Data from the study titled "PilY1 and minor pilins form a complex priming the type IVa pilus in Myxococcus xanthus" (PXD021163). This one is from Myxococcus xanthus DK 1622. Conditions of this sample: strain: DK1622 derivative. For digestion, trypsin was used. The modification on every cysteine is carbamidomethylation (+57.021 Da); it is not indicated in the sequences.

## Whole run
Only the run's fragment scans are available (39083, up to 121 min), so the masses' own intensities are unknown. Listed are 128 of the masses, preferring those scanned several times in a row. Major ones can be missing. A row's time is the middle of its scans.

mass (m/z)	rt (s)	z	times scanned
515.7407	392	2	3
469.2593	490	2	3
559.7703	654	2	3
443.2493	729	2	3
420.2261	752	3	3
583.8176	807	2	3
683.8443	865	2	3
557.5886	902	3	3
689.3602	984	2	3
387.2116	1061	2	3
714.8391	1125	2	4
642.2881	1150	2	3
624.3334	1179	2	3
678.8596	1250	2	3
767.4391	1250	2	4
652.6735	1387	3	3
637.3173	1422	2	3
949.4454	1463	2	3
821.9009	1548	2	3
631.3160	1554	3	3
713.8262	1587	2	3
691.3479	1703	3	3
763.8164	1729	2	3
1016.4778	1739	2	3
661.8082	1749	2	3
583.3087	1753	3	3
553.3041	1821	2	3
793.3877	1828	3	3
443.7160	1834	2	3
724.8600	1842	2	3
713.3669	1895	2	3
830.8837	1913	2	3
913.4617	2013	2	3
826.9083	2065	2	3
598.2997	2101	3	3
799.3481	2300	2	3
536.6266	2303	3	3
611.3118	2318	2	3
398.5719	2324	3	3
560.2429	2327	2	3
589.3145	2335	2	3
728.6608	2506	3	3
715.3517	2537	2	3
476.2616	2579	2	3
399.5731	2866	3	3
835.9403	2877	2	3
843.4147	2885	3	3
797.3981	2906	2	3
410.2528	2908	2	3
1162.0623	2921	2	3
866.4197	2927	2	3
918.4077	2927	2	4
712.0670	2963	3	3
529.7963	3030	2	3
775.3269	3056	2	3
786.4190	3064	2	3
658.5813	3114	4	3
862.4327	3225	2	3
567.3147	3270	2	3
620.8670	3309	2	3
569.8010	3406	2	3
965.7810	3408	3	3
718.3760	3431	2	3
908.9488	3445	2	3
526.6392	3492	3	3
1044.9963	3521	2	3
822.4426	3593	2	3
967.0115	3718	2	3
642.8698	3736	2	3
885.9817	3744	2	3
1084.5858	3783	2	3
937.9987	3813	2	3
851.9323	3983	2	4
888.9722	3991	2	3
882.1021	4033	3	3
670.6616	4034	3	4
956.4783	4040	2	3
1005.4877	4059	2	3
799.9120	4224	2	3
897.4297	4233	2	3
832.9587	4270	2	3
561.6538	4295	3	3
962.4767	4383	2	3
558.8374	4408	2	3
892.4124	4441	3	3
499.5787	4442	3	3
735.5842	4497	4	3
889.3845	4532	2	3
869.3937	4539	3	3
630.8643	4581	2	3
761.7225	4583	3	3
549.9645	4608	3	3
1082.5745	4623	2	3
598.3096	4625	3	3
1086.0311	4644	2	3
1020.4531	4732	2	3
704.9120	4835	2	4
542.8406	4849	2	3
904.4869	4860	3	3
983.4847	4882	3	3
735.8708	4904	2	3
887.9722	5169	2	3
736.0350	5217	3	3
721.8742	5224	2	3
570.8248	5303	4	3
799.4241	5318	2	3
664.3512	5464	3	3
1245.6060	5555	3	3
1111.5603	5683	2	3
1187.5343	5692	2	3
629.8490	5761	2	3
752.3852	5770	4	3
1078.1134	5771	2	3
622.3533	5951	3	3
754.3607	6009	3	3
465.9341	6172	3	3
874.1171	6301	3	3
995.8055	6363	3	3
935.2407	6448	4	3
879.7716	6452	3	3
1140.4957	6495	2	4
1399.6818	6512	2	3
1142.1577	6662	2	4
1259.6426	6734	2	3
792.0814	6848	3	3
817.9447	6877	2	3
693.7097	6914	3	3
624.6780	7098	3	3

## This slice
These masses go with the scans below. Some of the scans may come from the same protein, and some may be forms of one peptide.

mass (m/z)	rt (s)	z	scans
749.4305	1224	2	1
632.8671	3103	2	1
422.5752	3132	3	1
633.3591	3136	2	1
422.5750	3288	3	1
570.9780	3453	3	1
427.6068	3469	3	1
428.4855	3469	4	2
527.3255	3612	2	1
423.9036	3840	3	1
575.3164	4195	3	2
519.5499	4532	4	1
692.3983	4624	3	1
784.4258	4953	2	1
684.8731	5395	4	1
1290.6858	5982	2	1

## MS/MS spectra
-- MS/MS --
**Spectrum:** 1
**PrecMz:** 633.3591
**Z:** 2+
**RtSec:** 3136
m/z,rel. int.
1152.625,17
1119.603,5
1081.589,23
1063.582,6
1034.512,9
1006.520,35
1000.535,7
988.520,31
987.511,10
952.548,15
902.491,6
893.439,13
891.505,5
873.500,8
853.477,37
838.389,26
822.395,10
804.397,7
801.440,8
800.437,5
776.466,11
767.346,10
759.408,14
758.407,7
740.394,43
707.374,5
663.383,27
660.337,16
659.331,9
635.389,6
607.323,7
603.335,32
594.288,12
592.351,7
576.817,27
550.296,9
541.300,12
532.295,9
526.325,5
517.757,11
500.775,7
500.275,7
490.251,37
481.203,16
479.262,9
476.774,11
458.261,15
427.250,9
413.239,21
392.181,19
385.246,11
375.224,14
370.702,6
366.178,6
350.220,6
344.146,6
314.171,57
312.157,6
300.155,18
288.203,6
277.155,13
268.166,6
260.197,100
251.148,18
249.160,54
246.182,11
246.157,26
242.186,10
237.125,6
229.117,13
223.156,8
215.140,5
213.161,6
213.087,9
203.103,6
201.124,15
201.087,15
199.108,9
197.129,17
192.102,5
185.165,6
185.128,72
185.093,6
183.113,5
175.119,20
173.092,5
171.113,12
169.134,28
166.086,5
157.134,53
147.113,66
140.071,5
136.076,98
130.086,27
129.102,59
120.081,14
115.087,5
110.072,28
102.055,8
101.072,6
Candidates, best first:
1) IAEVLHIN(deam)DLK | 99%
Source protein: Large ribosomal subunit protein bL25 (rplY, Q1D293)
Ions assigned: 147.11: y1; 260.20: y2; 375.22: y3; 490.25: y4; 603.34: y5; 740.39: y6; 370.70: y6^2; 853.48: y7; 952.55: y8; 476.77: y8^2; 1081.59: y9; 541.30: y9^2; 1152.63: y10; 576.82: y10^2; 185.13: b2; 314.17: b3; 413.24: b4; 526.33: b5; 663.38: b6; 776.47: b7; 1006.52: b9; 1119.60: b10; 129.10: y1-H2O; 130.09: y1-NH3; 242.19: y2-H2O; 1063.58: y9-H2O; 532.30: y9-H2O^2; 157.13: a2; 385.25: a4; 635.39: a6; 173.09: internal AE-CO; 185.17: internal VL-CO; 201.09: internal AE; 201.12: internal EV-CO; 213.16: internal VL; 229.12: internal EV; 300.16: internal AEV; 344.15: internal IN(deam)D; 350.22: internal VLH; 366.18: internal HIN(deam); 479.26: internal EVLH; 481.20: internal HIN(deam)D; 102.06: immonium E; 110.07: immonium H

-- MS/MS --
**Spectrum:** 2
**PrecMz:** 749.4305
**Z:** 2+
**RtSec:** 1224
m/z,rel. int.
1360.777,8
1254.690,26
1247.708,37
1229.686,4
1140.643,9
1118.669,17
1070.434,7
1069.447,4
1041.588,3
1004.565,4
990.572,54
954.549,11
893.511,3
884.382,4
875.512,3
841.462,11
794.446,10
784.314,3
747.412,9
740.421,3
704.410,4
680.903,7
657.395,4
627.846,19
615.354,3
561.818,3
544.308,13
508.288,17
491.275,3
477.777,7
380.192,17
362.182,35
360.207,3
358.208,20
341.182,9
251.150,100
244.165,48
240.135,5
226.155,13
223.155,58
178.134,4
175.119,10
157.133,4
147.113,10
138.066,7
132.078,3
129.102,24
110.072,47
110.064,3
Candidates, best first:
1) HLEKPVHISVNPK | 99%
Source protein: Large ribosomal subunit protein bL25 (rplY, Q1D293)
Ions assigned: 147.11: y1; 244.17: y2; 358.21: y3; 544.31: y5; 657.40: y6; 794.45: y7; 893.51: y8; 990.57: y9; 1118.67: y10; 1247.71: y11; 1360.78: y12; 680.90: y12^2; 251.15: b2; 380.19: b3; 508.29: b4; 704.41: b6; 841.46: b7; 954.55: b8; 477.78: b8^2; 1041.59: b9; 1140.64: b10; 1254.69: b11; 627.85: b11^2; 129.10: y1-H2O; 226.16: y2-H2O; 341.18: y3-NH3; 875.51: y8-H2O; 1229.69: y11-H2O; 615.35: y11-H2O^2; 362.18: b3-H2O; 561.82: b10-H2O^2; 223.16: a2; 740.42: parent-H2O^2; 110.07: immonium H

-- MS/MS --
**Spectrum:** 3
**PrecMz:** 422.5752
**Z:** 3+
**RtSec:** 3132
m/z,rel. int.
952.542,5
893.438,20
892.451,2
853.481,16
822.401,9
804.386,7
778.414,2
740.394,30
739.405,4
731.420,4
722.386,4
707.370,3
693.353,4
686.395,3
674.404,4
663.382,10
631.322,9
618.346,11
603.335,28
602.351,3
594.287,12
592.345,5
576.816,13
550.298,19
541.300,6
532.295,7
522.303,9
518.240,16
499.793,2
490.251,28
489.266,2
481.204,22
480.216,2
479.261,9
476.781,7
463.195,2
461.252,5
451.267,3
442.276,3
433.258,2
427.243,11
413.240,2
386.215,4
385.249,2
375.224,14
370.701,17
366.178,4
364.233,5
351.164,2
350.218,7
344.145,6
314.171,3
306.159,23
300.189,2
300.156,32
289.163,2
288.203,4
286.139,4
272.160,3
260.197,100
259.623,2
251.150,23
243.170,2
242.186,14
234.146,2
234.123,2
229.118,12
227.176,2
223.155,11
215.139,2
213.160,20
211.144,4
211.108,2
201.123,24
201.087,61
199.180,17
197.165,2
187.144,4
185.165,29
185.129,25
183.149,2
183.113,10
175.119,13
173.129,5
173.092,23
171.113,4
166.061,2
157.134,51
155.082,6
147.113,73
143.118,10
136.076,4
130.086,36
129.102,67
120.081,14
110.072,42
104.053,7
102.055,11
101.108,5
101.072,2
Same neutral mass as scan 1, at another charge and at about the same time. Shared peaks include that scan's y5, y6, y6^2, y7, y8, y8^2, y9^2 and y10^2.
Candidates, best first:
1) IAEVLHIN(deam)DLK | 99%
Source protein: Large ribosomal subunit protein bL25 (rplY, Q1D293)
Ions assigned: 147.11: y1; 260.20: y2; 375.22: y3; 490.25: y4; 603.34: y5; 740.39: y6; 370.70: y6^2; 853.48: y7; 427.24: y7^2; 952.54: y8; 476.78: y8^2; 541.30: y9^2; 576.82: y10^2; 185.13: b2; 314.17: b3; 413.24: b4; 663.38: b6; 129.10: y1-H2O; 130.09: y1-NH3; 242.19: y2-H2O; 243.17: y2-NH3; 722.39: y6-H2O; 532.30: y9-H2O^2; 157.13: a2; 173.09: internal AE-CO; 185.17: internal VL-CO; 201.09: internal AE; 201.12: internal EV-CO; 211.11: internal EV-H2O; 213.16: internal VL; 223.16: internal LH-CO; 229.12: internal EV; 251.15: internal LH; 300.16: internal AEV; 344.15: internal IN(deam)D; 350.22: internal VLH; 364.23: internal LHI; 366.18: internal HIN(deam); 479.26: internal EVLH; 481.20: internal HIN(deam)D; 101.11: immonium K; 102.06: immonium E; 110.07: immonium H

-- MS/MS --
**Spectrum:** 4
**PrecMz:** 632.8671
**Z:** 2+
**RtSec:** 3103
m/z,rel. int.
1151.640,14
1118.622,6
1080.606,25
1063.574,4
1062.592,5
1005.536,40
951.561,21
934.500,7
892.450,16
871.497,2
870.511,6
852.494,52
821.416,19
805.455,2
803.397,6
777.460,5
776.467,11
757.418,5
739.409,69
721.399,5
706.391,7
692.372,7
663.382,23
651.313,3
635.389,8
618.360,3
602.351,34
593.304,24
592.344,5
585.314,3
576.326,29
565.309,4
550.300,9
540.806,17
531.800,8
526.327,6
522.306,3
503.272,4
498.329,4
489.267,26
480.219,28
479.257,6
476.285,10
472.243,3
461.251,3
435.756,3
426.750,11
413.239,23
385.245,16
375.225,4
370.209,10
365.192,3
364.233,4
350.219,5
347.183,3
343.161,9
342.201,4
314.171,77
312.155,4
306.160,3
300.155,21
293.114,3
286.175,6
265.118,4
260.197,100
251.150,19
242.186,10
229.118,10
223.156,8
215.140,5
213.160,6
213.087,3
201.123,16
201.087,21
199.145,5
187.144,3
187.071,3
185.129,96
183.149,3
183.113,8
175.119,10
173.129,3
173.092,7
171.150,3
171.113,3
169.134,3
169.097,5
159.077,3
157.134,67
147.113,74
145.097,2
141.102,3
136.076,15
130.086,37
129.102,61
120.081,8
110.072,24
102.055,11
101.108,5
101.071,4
Compared with scan 1, the neutral mass is about 0.98 Da lighter. Shared peaks include that scan's b3, b4, b5, b6, b7, y1, y2 and y3. Shifted by that mass: scan 1's b9 to 1005.54, b10 to 1118.62, y4 to 489.27, y5 to 602.35, y6 to 739.41.
Candidates, best first:
1) IAEVLHINDLK | 99%
Source protein: Large ribosomal subunit protein bL25 (rplY, Q1D293)
Ions assigned: 147.11: y1; 260.20: y2; 375.23: y3; 489.27: y4; 602.35: y5; 739.41: y6; 370.21: y6^2; 852.49: y7; 426.75: y7^2; 951.56: y8; 476.29: y8^2; 1080.61: y9; 540.81: y9^2; 1151.64: y10; 576.33: y10^2; 185.13: b2; 314.17: b3; 413.24: b4; 526.33: b5; 663.38: b6; 776.47: b7; 1005.54: b9; 503.27: b9^2; 1118.62: b10; 129.10: y1-H2O; 130.09: y1-NH3; 242.19: y2-H2O; 472.24: y4-NH3; 721.40: y6-H2O; 1062.59: y9-H2O; 1063.57: y9-NH3; 531.80: y9-H2O^2; 157.13: a2; 286.18: a3; 385.25: a4; 498.33: a5; 635.39: a6; 173.09: internal AE-CO; 201.09: internal AE; 201.12: internal EV-CO; 213.16: internal VL; 223.16: internal LH-CO; 229.12: internal EV; 251.15: internal LH; 300.16: internal AEV; 342.20: internal EVL; 343.16: internal IND; 350.22: internal VLH; 364.23: internal LHI; 365.19: internal HIN; 480.22: internal HIND; 101.11: immonium K; 102.06: immonium E; 110.07: immonium H

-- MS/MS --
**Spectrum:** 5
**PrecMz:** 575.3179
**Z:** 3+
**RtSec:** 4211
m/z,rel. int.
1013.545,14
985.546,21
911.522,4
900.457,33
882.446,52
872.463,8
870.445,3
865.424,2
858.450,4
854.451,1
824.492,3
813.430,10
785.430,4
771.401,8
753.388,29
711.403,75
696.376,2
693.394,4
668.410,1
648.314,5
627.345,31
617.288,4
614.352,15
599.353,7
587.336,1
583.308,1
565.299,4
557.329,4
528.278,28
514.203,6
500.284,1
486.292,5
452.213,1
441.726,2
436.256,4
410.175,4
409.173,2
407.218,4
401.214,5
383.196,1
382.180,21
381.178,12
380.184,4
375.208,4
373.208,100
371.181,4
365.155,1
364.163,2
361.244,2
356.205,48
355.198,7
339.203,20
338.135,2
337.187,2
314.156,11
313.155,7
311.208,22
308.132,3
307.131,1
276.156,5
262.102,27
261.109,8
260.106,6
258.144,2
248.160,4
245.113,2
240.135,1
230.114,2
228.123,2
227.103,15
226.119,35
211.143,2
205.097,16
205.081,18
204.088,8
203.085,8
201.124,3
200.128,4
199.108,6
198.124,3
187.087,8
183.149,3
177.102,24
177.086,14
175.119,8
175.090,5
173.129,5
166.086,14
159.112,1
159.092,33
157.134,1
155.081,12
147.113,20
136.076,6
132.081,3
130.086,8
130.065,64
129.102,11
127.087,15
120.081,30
Candidates, best first:
1) REIEVWSLPGAIPEK | 99%
Source protein: Large ribosomal subunit protein bL25 (rplY, Q1D293)
Ions assigned: 147.11: y1; 276.16: y2; 373.21: y3; 486.29: y4; 557.33: y5; 614.35: y6; 711.40: y7; 356.21: y7^2; 824.49: y8; 911.52: y9; 528.28: b4; 627.35: b5; 813.43: b6; 407.22: b6^2; 900.46: b7; 1013.55: b8; 129.10: y1-H2O; 130.09: y1-NH3; 258.14: y2-H2O; 355.20: y3-H2O; 693.39: y7-H2O; 882.45: b7-H2O; 441.73: b7-H2O^2; 500.28: a4; 599.35: a5; 785.43: a6; 872.46: a7; 985.55: a8; 127.09: internal PG-CO; 155.08: internal PG; 173.13: internal SL-CO; 183.15: internal LP-CO; 199.11: internal PE-CO; 201.12: internal SL; 211.14: internal LP; 226.12: internal PGA; 227.10: internal PE; 339.20: internal LPGA; 436.26: internal PGAIP; 565.30: internal PGAIPE; 159.09: immonium W

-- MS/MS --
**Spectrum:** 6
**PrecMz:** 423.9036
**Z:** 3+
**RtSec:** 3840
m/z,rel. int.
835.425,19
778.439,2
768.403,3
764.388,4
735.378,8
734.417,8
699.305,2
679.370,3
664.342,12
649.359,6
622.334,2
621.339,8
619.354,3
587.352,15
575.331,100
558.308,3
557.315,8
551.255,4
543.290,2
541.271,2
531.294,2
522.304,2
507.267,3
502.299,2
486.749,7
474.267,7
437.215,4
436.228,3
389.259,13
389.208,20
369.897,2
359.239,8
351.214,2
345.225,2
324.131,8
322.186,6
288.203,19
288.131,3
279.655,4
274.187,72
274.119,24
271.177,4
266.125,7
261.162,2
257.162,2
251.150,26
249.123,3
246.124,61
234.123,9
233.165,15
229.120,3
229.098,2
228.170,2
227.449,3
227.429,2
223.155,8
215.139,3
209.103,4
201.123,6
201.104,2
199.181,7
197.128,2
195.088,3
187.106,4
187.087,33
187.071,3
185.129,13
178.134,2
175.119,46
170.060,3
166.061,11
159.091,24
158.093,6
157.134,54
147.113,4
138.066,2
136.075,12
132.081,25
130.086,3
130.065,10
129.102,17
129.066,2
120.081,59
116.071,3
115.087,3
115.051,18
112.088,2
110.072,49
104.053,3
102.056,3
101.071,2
Candidates, best first:
1) AILHADFLDVR | 99%
Source protein: Large ribosomal subunit protein bL25 (rplY, Q1D293)
Ions assigned: 175.12: y1; 274.19: y2; 389.21: y3; 502.30: y4; 649.36: y5; 764.39: y6; 835.43: y7; 486.75: y8^2; 543.29: y9^2; 185.13: b2; 621.34: b6; 768.40: b7; 158.09: y1-NH3; 257.16: y2-NH3; 157.13: a2; 322.19: internal LHA; 324.13: internal HAD; 437.22: internal LHAD; 110.07: immonium H; 112.09: immonium R-NH3; 120.08: immonium F
Probably co-isolated: LFLDAIR (2+, m/z 424.26): 288.20: y2; 359.24: y3; 474.27: y4; 587.35: y5; 734.42: y6

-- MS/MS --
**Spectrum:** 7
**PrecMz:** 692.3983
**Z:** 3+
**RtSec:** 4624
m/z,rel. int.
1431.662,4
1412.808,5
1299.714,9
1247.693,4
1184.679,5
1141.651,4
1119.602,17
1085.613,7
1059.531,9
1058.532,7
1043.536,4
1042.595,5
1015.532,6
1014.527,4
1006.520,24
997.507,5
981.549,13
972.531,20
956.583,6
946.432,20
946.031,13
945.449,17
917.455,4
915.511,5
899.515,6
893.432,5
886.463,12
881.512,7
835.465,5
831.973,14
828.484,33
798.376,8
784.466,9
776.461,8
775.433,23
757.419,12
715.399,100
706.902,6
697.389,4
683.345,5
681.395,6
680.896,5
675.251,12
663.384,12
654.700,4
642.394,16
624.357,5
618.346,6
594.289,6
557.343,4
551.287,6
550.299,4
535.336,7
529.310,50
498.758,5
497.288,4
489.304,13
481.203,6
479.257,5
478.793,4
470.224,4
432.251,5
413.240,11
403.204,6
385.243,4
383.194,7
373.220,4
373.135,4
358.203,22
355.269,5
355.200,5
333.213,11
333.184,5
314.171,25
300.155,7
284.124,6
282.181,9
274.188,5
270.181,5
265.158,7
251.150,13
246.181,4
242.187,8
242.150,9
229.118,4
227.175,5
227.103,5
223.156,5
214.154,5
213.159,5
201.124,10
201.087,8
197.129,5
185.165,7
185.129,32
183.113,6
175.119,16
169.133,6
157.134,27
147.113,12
Against scan 3, this peptide measures about 809.47 Da heavier. Shared peaks include that scan's b2, b3, b4, b6 and y1. Moved by the same mass, divided by the ion's charge: that scan's y3 to 1184.68 (y11 here), y4 to 1299.71 (y12 here), y5 to 1412.81 (y13 here), y6^2 to 775.43 (y14^2 here), y7^2 to 831.97 (y15^2 here).
Candidates, best first:
1) IAEVLHIN(deam)DLKLPEGVSVK | 98%
Source protein: Large ribosomal subunit protein bL25 (rplY, Q1D293)
Ions assigned: 147.11: y1; 246.18: y2; 333.21: y3; 489.30: y5; 618.35: y6; 715.40: y7; 358.20: y7^2; 828.48: y8; 956.58: y9; 478.79: y9^2; 535.34: y10^2; 1184.68: y11; 1299.71: y12; 1412.81: y13; 706.90: y13^2; 775.43: y14^2; 831.97: y15^2; 881.51: y16^2; 946.03: y17^2; 981.55: y18^2; 654.70: y18^3; 185.13: b2; 314.17: b3; 413.24: b4; 663.38: b6; 776.46: b7; 1006.52: b9; 1119.60: b10; 1247.69: b11; 624.36: b11^2; 680.90: b12^2; 915.51: b17^2; 697.39: y7-H2O; 157.13: a2; 385.24: a4; 185.17: internal VL-CO; 201.09: internal AE; 201.12: internal EV-CO; 213.16: internal VL; 223.16: internal LH-CO; 227.10: internal PE; 229.12: internal EV; 242.19: internal LK; 251.15: internal LH; 284.12: internal PEG; 300.16: internal AEV; 355.27: internal LKL; 383.19: internal PEGV; 470.22: internal PEGVS; 481.20: internal HIN(deam)D; 681.40: b12^2 M+1

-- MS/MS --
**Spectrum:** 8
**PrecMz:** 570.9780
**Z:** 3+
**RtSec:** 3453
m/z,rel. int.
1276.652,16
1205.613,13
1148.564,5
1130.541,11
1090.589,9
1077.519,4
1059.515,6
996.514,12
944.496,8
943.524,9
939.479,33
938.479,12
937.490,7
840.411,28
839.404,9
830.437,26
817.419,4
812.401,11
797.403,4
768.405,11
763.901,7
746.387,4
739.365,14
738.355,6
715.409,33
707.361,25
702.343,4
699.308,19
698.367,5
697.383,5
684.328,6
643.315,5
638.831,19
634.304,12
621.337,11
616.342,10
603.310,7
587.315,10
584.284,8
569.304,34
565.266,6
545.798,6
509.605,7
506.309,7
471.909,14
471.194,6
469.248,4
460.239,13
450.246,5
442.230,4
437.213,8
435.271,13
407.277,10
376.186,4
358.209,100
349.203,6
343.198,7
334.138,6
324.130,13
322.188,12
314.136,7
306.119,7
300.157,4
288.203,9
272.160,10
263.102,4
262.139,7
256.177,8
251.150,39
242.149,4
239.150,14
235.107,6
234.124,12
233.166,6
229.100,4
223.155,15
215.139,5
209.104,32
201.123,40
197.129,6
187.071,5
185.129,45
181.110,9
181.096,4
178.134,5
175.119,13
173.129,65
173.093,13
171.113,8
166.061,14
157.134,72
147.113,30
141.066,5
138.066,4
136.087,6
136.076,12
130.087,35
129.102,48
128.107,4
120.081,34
Compared with scan 6, the neutral mass is about 441.22 Da heavier. Recurring here: that scan's b2, b6 and b7. Moved by the same mass: that scan's y1 to 616.34 (y5 here), y2 to 715.41 (y6 here), y3 to 830.44 (y7 here), y4 to 943.52 (y8 here), y5 to 1090.59 (y9 here).
Candidates, best first:
1) AILHADFLDVRPTDK | 99%
Source protein: Large ribosomal subunit protein bL25 (rplY, Q1D293)
Ions assigned: 147.11: y1; 262.14: y2; 460.24: y4; 616.34: y5; 715.41: y6; 358.21: y6^2; 830.44: y7; 943.52: y8; 1090.59: y9; 545.80: y9^2; 1205.61: y10; 603.31: y10^2; 1276.65: y11; 638.83: y11^2; 707.36: y12^2; 471.91: y12^3; 763.90: y13^2; 509.61: y13^3; 185.13: b2; 435.27: b4; 506.31: b5; 621.34: b6; 768.41: b7; 996.51: b9; 129.10: y1-H2O; 130.09: y1-NH3; 173.09: y3-H2O^2; 442.23: y4-H2O; 349.20: y6-H2O^2; 157.13: a2; 407.28: a4; 181.11: internal HA-CO; 187.07: internal AD; 209.10: internal HA; 223.16: internal LH-CO; 235.11: internal DF-CO; 251.15: internal LH; 256.18: internal VR; 263.10: internal DF; 314.14: internal PTD; 322.19: internal LHA; 324.13: internal HAD; 334.14: internal ADF; 376.19: internal DFL; 437.21: internal LHAD; 120.08: immonium F

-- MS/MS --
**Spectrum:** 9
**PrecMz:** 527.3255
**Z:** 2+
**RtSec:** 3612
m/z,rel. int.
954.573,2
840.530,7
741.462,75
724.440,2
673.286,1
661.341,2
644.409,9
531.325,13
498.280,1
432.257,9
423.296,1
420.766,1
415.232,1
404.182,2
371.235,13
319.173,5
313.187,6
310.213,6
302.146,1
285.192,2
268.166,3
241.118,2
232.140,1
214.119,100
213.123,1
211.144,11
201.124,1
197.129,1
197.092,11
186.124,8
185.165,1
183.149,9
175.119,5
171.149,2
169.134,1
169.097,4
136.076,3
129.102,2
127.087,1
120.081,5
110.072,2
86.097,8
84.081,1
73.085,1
Candidates, best first:
1) VNVPLVLSGR | 99%
Source protein: Large ribosomal subunit protein bL25 (rplY, Q1D293)
Ions assigned: 175.12: y1; 232.14: y2; 319.17: y3; 432.26: y4; 531.33: y5; 644.41: y6; 741.46: y7; 371.24: y7^2; 840.53: y8; 420.77: y8^2; 954.57: y9; 214.12: b2; 313.19: b3; 302.15: y3-NH3; 415.23: y4-NH3; 724.44: y7-NH3; 197.09: b2-NH3; 186.12: a2; 285.19: a3; 169.13: internal VP-CO; 183.15: internal PL-CO; 197.13: internal VP; 201.12: internal LS; 211.14: internal PL; 310.21: internal VPL; 423.30: internal PLVL; 86.10: immonium L/I

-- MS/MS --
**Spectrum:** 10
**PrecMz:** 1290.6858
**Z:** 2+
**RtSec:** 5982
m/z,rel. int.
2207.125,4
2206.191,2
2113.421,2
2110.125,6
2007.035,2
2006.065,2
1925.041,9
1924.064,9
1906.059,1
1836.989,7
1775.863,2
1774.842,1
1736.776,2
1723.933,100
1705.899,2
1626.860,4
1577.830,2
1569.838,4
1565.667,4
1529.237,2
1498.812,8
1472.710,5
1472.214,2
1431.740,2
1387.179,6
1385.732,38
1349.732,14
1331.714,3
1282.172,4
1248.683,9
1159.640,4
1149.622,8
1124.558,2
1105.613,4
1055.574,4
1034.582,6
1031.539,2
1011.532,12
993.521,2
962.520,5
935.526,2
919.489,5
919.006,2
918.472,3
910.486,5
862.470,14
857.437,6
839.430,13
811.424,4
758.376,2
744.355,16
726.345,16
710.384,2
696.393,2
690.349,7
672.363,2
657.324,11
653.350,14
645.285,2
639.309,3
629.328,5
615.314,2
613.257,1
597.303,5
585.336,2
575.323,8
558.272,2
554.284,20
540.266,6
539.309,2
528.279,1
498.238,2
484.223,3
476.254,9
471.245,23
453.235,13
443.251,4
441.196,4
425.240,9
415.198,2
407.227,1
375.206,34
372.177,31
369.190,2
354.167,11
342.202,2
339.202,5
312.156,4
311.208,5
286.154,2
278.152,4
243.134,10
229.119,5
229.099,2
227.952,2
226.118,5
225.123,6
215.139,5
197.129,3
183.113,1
Candidates, best first:
1) EIEVWSLPGAIPEKIEVDVTPMK | 99%
Source protein: Large ribosomal subunit protein bL25 (rplY, Q1D293)
Ions assigned: 278.15: y2; 375.21: y3; 476.25: y4; 575.32: y5; 690.35: y6; 918.47: y8; 1031.54: y9; 1159.64: y10; 1385.73: y12; 1498.81: y13; 1569.84: y14; 1626.86: y15; 1723.93: y16; 862.47: y16^2; 1836.99: y17; 919.01: y17^2; 1924.06: y18; 962.52: y18^2; 2110.13: y19; 1055.57: y19^2; 243.13: b2; 372.18: b3; 471.25: b4; 657.32: b5; 744.36: b6; 857.44: b7; 1011.53: b9; 2006.07: b18; 2206.19: b20; 1705.90: y16-H2O; 910.49: y17-NH3^2; 1906.06: y18-H2O; 225.12: b2-H2O; 354.17: b3-H2O; 453.24: b4-H2O; 639.31: b5-H2O; 726.35: b6-H2O; 839.43: b7-H2O; 993.52: b9-H2O; 215.14: a2; 443.25: a4; 629.33: a5; 1282.17: parent-NH3^2; 226.12: internal PGA; 229.10: internal PM; 229.12: internal EV; 286.15: internal VW; 339.20: internal LPGA; 342.20: internal IEV; 415.20: internal EVW; 528.28: internal IEVW; 696.39: internal PEKIEV

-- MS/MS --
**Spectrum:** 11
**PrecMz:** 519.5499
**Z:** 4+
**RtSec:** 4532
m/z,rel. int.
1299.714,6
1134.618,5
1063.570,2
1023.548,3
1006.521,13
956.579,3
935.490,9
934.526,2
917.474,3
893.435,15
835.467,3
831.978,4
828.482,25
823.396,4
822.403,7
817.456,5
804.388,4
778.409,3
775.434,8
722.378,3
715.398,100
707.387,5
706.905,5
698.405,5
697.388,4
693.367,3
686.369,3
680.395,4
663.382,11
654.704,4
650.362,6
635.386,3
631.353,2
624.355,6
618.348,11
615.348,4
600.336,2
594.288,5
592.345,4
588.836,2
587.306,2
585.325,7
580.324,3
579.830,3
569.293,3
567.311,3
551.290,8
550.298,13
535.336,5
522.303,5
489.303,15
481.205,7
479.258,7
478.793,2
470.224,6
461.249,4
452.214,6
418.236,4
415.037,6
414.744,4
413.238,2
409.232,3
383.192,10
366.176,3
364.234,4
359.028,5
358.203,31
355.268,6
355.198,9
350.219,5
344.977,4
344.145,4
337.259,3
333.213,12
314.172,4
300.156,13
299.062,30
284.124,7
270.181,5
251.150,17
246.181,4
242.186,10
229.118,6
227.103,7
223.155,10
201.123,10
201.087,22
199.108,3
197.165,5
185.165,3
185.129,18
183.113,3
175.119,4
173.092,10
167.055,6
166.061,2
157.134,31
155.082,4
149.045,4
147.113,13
The same neutral mass as scan 7, in a different charge state, but 2 min earlier. Shared peaks include that scan's y9, y9^2, y10^2, y12, y13^2, y14^2, y15^2 and y18^3.
Candidates, best first:
1) IAEVLHIN(deam)DLKLPEGVSVK | 98%
Source protein: Large ribosomal subunit protein bL25 (rplY, Q1D293)
Ions assigned: 147.11: y1; 246.18: y2; 333.21: y3; 489.30: y5; 618.35: y6; 715.40: y7; 358.20: y7^2; 828.48: y8; 414.74: y8^2; 956.58: y9; 478.79: y9^2; 535.34: y10^2; 1299.71: y12; 650.36: y12^2; 706.91: y13^2; 775.43: y14^2; 831.98: y15^2; 654.70: y18^3; 185.13: b2; 314.17: b3; 413.24: b4; 663.38: b6; 1006.52: b9; 624.36: b11^2; 600.34: y6-H2O; 697.39: y7-H2O; 615.35: b11-H2O^2; 157.13: a2; 635.39: a6; 173.09: internal AE-CO; 199.11: internal PE-CO; 201.09: internal AE; 201.12: internal EV-CO; 223.16: internal LH-CO; 227.10: internal PE; 229.12: internal EV; 242.19: internal LK; 251.15: internal LH; 284.12: internal PEG; 300.16: internal AEV; 344.15: internal IN(deam)D; 350.22: internal VLH; 355.27: internal LKL; 364.23: internal LHI; 366.18: internal HIN(deam); 383.19: internal PEGV; 470.22: internal PEGVS; 479.26: internal EVLH; 481.21: internal HIN(deam)D; 569.29: internal PEGVSV

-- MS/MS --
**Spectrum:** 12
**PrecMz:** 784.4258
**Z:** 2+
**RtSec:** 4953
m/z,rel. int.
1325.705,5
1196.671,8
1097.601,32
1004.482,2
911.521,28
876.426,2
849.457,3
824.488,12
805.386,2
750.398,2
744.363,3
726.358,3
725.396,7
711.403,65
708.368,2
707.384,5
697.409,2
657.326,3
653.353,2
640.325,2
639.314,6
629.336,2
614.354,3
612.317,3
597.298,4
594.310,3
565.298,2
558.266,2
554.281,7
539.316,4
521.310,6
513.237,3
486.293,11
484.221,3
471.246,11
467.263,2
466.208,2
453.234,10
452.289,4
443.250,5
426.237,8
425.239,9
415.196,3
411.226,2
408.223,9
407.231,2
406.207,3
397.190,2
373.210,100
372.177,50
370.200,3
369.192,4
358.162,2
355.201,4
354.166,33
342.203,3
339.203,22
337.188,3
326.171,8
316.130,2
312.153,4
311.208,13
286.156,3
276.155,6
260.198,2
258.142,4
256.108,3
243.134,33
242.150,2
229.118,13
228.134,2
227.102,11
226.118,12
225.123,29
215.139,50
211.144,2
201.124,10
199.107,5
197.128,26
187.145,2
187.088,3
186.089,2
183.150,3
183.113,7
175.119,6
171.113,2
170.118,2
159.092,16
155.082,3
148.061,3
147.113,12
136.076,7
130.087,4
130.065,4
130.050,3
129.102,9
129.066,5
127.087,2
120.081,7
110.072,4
Compared with scan 5, the neutral mass is about 156.09 Da lighter. The peaks in common include scan 5's y1, y2, y3, y4, y6, y7, y8 and y9. Moved by the same mass: that scan's b4 to 372.18 (b3 here), b5 to 471.25 (b4 here), b6 to 657.33 (b5 here), b7 to 744.36 (b6 here).
Candidates, best first:
1) EIEVWSLPGAIPEK | 99%
Source protein: Large ribosomal subunit protein bL25 (rplY, Q1D293)
Ions assigned: 147.11: y1; 276.16: y2; 373.21: y3; 486.29: y4; 614.35: y6; 711.40: y7; 824.49: y8; 911.52: y9; 1097.60: y10; 1196.67: y11; 1325.71: y12; 243.13: b2; 372.18: b3; 471.25: b4; 657.33: b5; 744.36: b6; 129.10: y1-H2O; 130.09: y1-NH3; 258.14: y2-H2O; 355.20: y3-H2O; 539.32: y5-H2O; 225.12: b2-H2O; 354.17: b3-H2O; 453.23: b4-H2O; 639.31: b5-H2O; 215.14: a2; 443.25: a4; 127.09: internal PG-CO; 129.07: internal GA; 155.08: internal PG; 183.11: internal SL-H2O; 183.15: internal LP-CO; 199.11: internal PE-CO; 201.12: internal SL; 211.14: internal LP; 226.12: internal PGA; 227.10: internal PE; 229.12: internal EV; 242.15: internal GAI; 286.16: internal VW; 339.20: internal LPGA; 342.20: internal IEV; 397.19: internal EVW-H2O; 411.23: internal AIPE; 415.20: internal EVW; 565.30: internal PGAIPE; 159.09: immonium W
Probably co-isolated: NHNASILVLDGLVQAQEAAGSSR (3+, m/z 784.08): 175.12: y1; 406.21: y4; 805.39: y8; 849.46: b8; 1004.48: y10

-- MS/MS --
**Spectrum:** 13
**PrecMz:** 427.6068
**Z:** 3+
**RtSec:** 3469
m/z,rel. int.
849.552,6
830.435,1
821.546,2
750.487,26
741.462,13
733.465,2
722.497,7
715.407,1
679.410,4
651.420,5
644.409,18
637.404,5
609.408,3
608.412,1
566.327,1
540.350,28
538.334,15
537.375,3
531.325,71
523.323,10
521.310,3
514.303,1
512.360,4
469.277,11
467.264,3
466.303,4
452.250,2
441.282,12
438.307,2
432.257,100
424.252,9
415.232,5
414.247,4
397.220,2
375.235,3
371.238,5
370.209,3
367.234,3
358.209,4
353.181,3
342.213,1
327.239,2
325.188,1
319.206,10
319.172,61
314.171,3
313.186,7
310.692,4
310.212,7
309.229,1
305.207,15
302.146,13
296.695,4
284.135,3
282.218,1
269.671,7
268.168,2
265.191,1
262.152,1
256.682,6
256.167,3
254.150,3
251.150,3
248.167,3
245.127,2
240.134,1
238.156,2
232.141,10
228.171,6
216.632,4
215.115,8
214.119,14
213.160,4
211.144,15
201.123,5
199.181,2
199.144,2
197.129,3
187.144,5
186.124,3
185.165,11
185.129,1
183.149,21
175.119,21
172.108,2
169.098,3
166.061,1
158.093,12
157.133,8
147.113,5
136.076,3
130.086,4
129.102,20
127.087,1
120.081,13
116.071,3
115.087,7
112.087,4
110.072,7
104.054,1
Relative to scan 9, this peptide measures about 227.16 Da heavier. The peaks in common include scan 9's y1, y2, y3, y4, y5, y6, y7 and y7^2. Shifted by that mass: that scan's b2 to 441.28 (b4 here), b3 to 540.35 (b5 here).
Candidates, best first:
1) VKVNVPLVLSGR | 95%
Source protein: Large ribosomal subunit protein bL25 (rplY, Q1D293)
Ions assigned: 175.12: y1; 232.14: y2; 319.17: y3; 432.26: y4; 216.63: y4^2; 531.33: y5; 644.41: y6; 741.46: y7; 371.24: y7^2; 228.17: b2; 327.24: b3; 441.28: b4; 540.35: b5; 637.40: b6; 319.21: b6^2; 750.49: b7; 849.55: b8; 158.09: y1-NH3; 215.12: y2-NH3; 302.15: y3-NH3; 414.25: y4-H2O; 415.23: y4-NH3; 514.30: y5-NH3; 469.28: y9-NH3^2; 211.14: b2-NH3; 309.23: b3-H2O; 310.21: b3-NH3; 424.25: b4-NH3; 523.32: b5-NH3; 310.69: b6-NH3^2; 733.47: b7-NH3; 367.23: b7-NH3^2; 512.36: a5; 609.41: a6; 722.50: a7; 185.17: internal LV-CO; 186.12: internal VN-CO; 197.13: internal VP; 201.12: internal LS; 213.16: internal LV; 214.12: internal VN; 313.19: internal VNV; 342.21: internal KVN; 112.09: immonium R-NH3

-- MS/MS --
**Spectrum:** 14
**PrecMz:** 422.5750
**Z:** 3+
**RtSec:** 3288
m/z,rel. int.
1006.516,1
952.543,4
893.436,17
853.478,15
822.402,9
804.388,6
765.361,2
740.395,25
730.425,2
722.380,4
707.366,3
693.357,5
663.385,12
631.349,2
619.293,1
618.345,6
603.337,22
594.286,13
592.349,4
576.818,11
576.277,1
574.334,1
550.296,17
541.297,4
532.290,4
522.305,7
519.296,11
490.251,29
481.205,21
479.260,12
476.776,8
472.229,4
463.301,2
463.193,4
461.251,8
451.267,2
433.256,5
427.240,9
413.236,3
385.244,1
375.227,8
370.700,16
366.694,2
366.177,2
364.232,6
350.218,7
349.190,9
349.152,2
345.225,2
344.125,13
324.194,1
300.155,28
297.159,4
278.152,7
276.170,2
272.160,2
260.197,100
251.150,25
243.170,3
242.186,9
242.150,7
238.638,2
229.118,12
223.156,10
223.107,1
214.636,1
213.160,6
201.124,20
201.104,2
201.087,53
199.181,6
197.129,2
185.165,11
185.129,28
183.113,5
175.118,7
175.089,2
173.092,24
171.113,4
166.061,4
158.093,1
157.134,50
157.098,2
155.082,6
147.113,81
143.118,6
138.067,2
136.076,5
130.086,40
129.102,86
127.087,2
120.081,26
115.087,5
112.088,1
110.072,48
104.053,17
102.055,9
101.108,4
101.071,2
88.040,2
The same neutral mass as scan 1, at another charge, but 3 min later. Recurring here: that scan's y5, y6, y6^2, y7, y8, y8^2, y9^2 and y10^2.
Candidates, best first:
1) IAEVLHIN(deam)DLK | 99%
Source protein: Large ribosomal subunit protein bL25 (rplY, Q1D293)
Ions assigned: 147.11: y1; 260.20: y2; 375.23: y3; 490.25: y4; 603.34: y5; 740.40: y6; 370.70: y6^2; 853.48: y7; 427.24: y7^2; 952.54: y8; 476.78: y8^2; 541.30: y9^2; 576.82: y10^2; 185.13: b2; 413.24: b4; 663.39: b6; 1006.52: b9; 129.10: y1-H2O; 130.09: y1-NH3; 242.19: y2-H2O; 243.17: y2-NH3; 722.38: y6-H2O; 532.29: y9-H2O^2; 157.13: a2; 385.24: a4; 173.09: internal AE-CO; 185.17: internal VL-CO; 201.09: internal AE; 201.12: internal EV-CO; 213.16: internal VL; 223.16: internal LH-CO; 229.12: internal EV; 251.15: internal LH; 300.16: internal AEV; 350.22: internal VLH; 364.23: internal LHI; 366.18: internal HIN(deam); 463.30: internal VLHI; 479.26: internal EVLH; 481.21: internal HIN(deam)D; 88.04: immonium D; 101.11: immonium K; 102.06: immonium E; 110.07: immonium H

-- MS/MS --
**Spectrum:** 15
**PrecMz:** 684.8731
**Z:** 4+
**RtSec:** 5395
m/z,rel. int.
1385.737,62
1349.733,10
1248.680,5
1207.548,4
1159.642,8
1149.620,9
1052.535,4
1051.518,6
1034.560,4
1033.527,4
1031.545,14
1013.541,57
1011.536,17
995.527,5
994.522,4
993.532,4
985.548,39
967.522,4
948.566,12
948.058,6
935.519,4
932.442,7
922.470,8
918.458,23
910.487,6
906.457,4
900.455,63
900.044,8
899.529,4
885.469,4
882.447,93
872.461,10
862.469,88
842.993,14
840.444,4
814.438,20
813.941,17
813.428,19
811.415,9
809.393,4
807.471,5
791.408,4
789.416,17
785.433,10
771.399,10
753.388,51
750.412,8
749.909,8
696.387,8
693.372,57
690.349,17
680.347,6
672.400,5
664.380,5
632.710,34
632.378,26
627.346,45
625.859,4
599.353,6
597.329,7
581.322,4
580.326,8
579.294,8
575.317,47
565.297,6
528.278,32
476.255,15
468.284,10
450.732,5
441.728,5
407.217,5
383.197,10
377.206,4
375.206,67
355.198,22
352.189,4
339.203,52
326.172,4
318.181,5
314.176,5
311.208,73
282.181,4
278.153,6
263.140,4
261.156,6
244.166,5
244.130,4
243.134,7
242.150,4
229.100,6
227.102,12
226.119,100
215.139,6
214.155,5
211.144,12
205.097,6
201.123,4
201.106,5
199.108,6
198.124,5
Relative to scan 10, the neutral mass is about 156.11 Da heavier. Recurring here: scan 10's y4, y5, y6, y8, y9, y10, y12 and y16^2. Moved by the same mass: scan 10's b3 to 528.28 (b4 here), b4 to 627.35 (b5 here), b5 to 813.43 (b6 here), b6 to 900.46 (b7 here), b7 to 1013.54 (b8 here).
Candidates, best first:
1) REIEVWSLPGAIPEKIEVDVTPMK | 99%
Source protein: Large ribosomal subunit protein bL25 (rplY, Q1D293)
Ions assigned: 278.15: y2; 375.21: y3; 476.26: y4; 575.32: y5; 690.35: y6; 789.42: y7; 918.46: y8; 1031.55: y9; 1159.64: y10; 580.33: y10^2; 1385.74: y12; 693.37: y12^2; 749.91: y13^2; 785.43: y14^2; 813.94: y15^2; 862.47: y16^2; 528.28: b4; 627.35: b5; 314.18: b5^2; 813.43: b6; 407.22: b6^2; 900.46: b7; 450.73: b7^2; 1013.54: b8; 771.40: y7-H2O; 882.45: b7-H2O; 441.73: b7-H2O^2; 995.53: b8-H2O; 599.35: a5; 872.46: a7; 985.55: a8; 199.11: internal TP; 201.11: internal PM-CO; 201.12: internal SL; 211.14: internal LP; 215.14: internal EI-CO; 226.12: internal PGA; 227.10: internal PE; 229.10: internal PM; 242.15: internal GAI; 243.13: internal EI; 282.18: internal AIP; 339.20: internal LPGA; 355.20: internal PEK; 468.28: internal IPEK; 565.30: internal PGAIPE; 597.33: internal PEKIE; 750.41: y13^2 M+1; 814.44: y15^2 M+1

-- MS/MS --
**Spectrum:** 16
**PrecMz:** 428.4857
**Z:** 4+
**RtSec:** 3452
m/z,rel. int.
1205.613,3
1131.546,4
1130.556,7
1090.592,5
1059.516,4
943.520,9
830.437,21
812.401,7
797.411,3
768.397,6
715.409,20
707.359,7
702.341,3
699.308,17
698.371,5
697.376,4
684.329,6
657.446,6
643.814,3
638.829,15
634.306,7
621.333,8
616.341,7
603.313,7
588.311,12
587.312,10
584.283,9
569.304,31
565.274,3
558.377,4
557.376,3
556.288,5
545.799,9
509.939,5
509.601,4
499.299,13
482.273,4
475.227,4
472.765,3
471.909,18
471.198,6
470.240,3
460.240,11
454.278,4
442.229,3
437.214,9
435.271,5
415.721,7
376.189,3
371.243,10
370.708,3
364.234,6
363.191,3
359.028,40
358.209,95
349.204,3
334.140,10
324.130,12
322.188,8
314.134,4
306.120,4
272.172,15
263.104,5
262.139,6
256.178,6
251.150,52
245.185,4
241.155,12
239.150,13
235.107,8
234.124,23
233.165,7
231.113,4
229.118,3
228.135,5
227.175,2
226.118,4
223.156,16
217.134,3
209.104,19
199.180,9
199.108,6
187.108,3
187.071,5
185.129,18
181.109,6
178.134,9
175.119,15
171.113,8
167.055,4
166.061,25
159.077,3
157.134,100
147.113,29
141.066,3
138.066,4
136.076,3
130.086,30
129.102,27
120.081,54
Same neutral mass as scan 8, in a different charge state and at about the same time. Shared peaks include that scan's y9, y9^2, y10, y10^2, y11^2, y12^2, y12^3 and y13^3.
Candidates, best first:
1) AILHADFLDVRPTDK | 99%
Source protein: Large ribosomal subunit protein bL25 (rplY, Q1D293)
Ions assigned: 147.11: y1; 262.14: y2; 363.19: y3; 460.24: y4; 616.34: y5; 715.41: y6; 358.21: y6^2; 830.44: y7; 415.72: y7^2; 943.52: y8; 1090.59: y9; 545.80: y9^2; 1205.61: y10; 603.31: y10^2; 638.83: y11^2; 707.36: y12^2; 471.91: y12^3; 509.60: y13^3; 185.13: b2; 435.27: b4; 621.33: b6; 768.40: b7; 129.10: y1-H2O; 130.09: y1-NH3; 442.23: y4-H2O; 349.20: y6-H2O^2; 157.13: a2; 159.08: internal AD-CO; 171.11: internal PT-CO; 181.11: internal HA-CO; 187.07: internal AD; 199.11: internal PT; 199.18: internal IL-CO; 209.10: internal HA; 223.16: internal LH-CO; 227.18: internal IL; 229.12: internal LD; 235.11: internal DF-CO; 251.15: internal LH; 256.18: internal VR; 263.10: internal DF; 314.13: internal PTD; 322.19: internal LHA; 324.13: internal HAD; 334.14: internal ADF; 364.23: internal ILH; 376.19: internal DFL; 437.21: internal LHAD; 454.28: internal VRPT; 471.20: internal HADF; 120.08: immonium F; 509.94: y13^3 M+1

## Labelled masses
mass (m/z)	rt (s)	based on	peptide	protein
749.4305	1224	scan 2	HLEKPVHISVNPK	rplY
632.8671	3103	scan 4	IAEVLHINDLK	rplY
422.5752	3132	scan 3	IAEVLHIN(deam)DLK	rplY
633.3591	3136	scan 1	IAEVLHIN(deam)DLK	rplY
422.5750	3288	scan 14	IAEVLHIN(deam)DLK	rplY
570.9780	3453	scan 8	AILHADFLDVRPTDK	rplY
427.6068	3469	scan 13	VKVNVPLVLSGR	rplY
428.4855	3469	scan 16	AILHADFLDVRPTDK	rplY
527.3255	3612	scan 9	VNVPLVLSGR	rplY
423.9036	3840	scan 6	AILHADFLDVR	rplY
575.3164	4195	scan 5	REIEVWSLPGAIPEK	rplY
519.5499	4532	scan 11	IAEVLHIN(deam)DLKLPEGVSVK	rplY
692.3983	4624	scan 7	IAEVLHIN(deam)DLKLPEGVSVK	rplY
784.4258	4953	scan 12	EIEVWSLPGAIPEK	rplY
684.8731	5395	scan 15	REIEVWSLPGAIPEKIEVDVTPMK	rplY
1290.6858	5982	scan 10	EIEVWSLPGAIPEKIEVDVTPMK	rplY

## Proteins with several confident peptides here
- Scans 1, 2, 3, 4, 5, 6, 7, 8, 9, 10, 11, 12, 13, 14, 15 and 16: 11 peptides of Large ribosomal subunit protein bL25 (rplY, Q1D293). These scans cover residues 38-50, 90-116 and 131-173 of its 220 residues.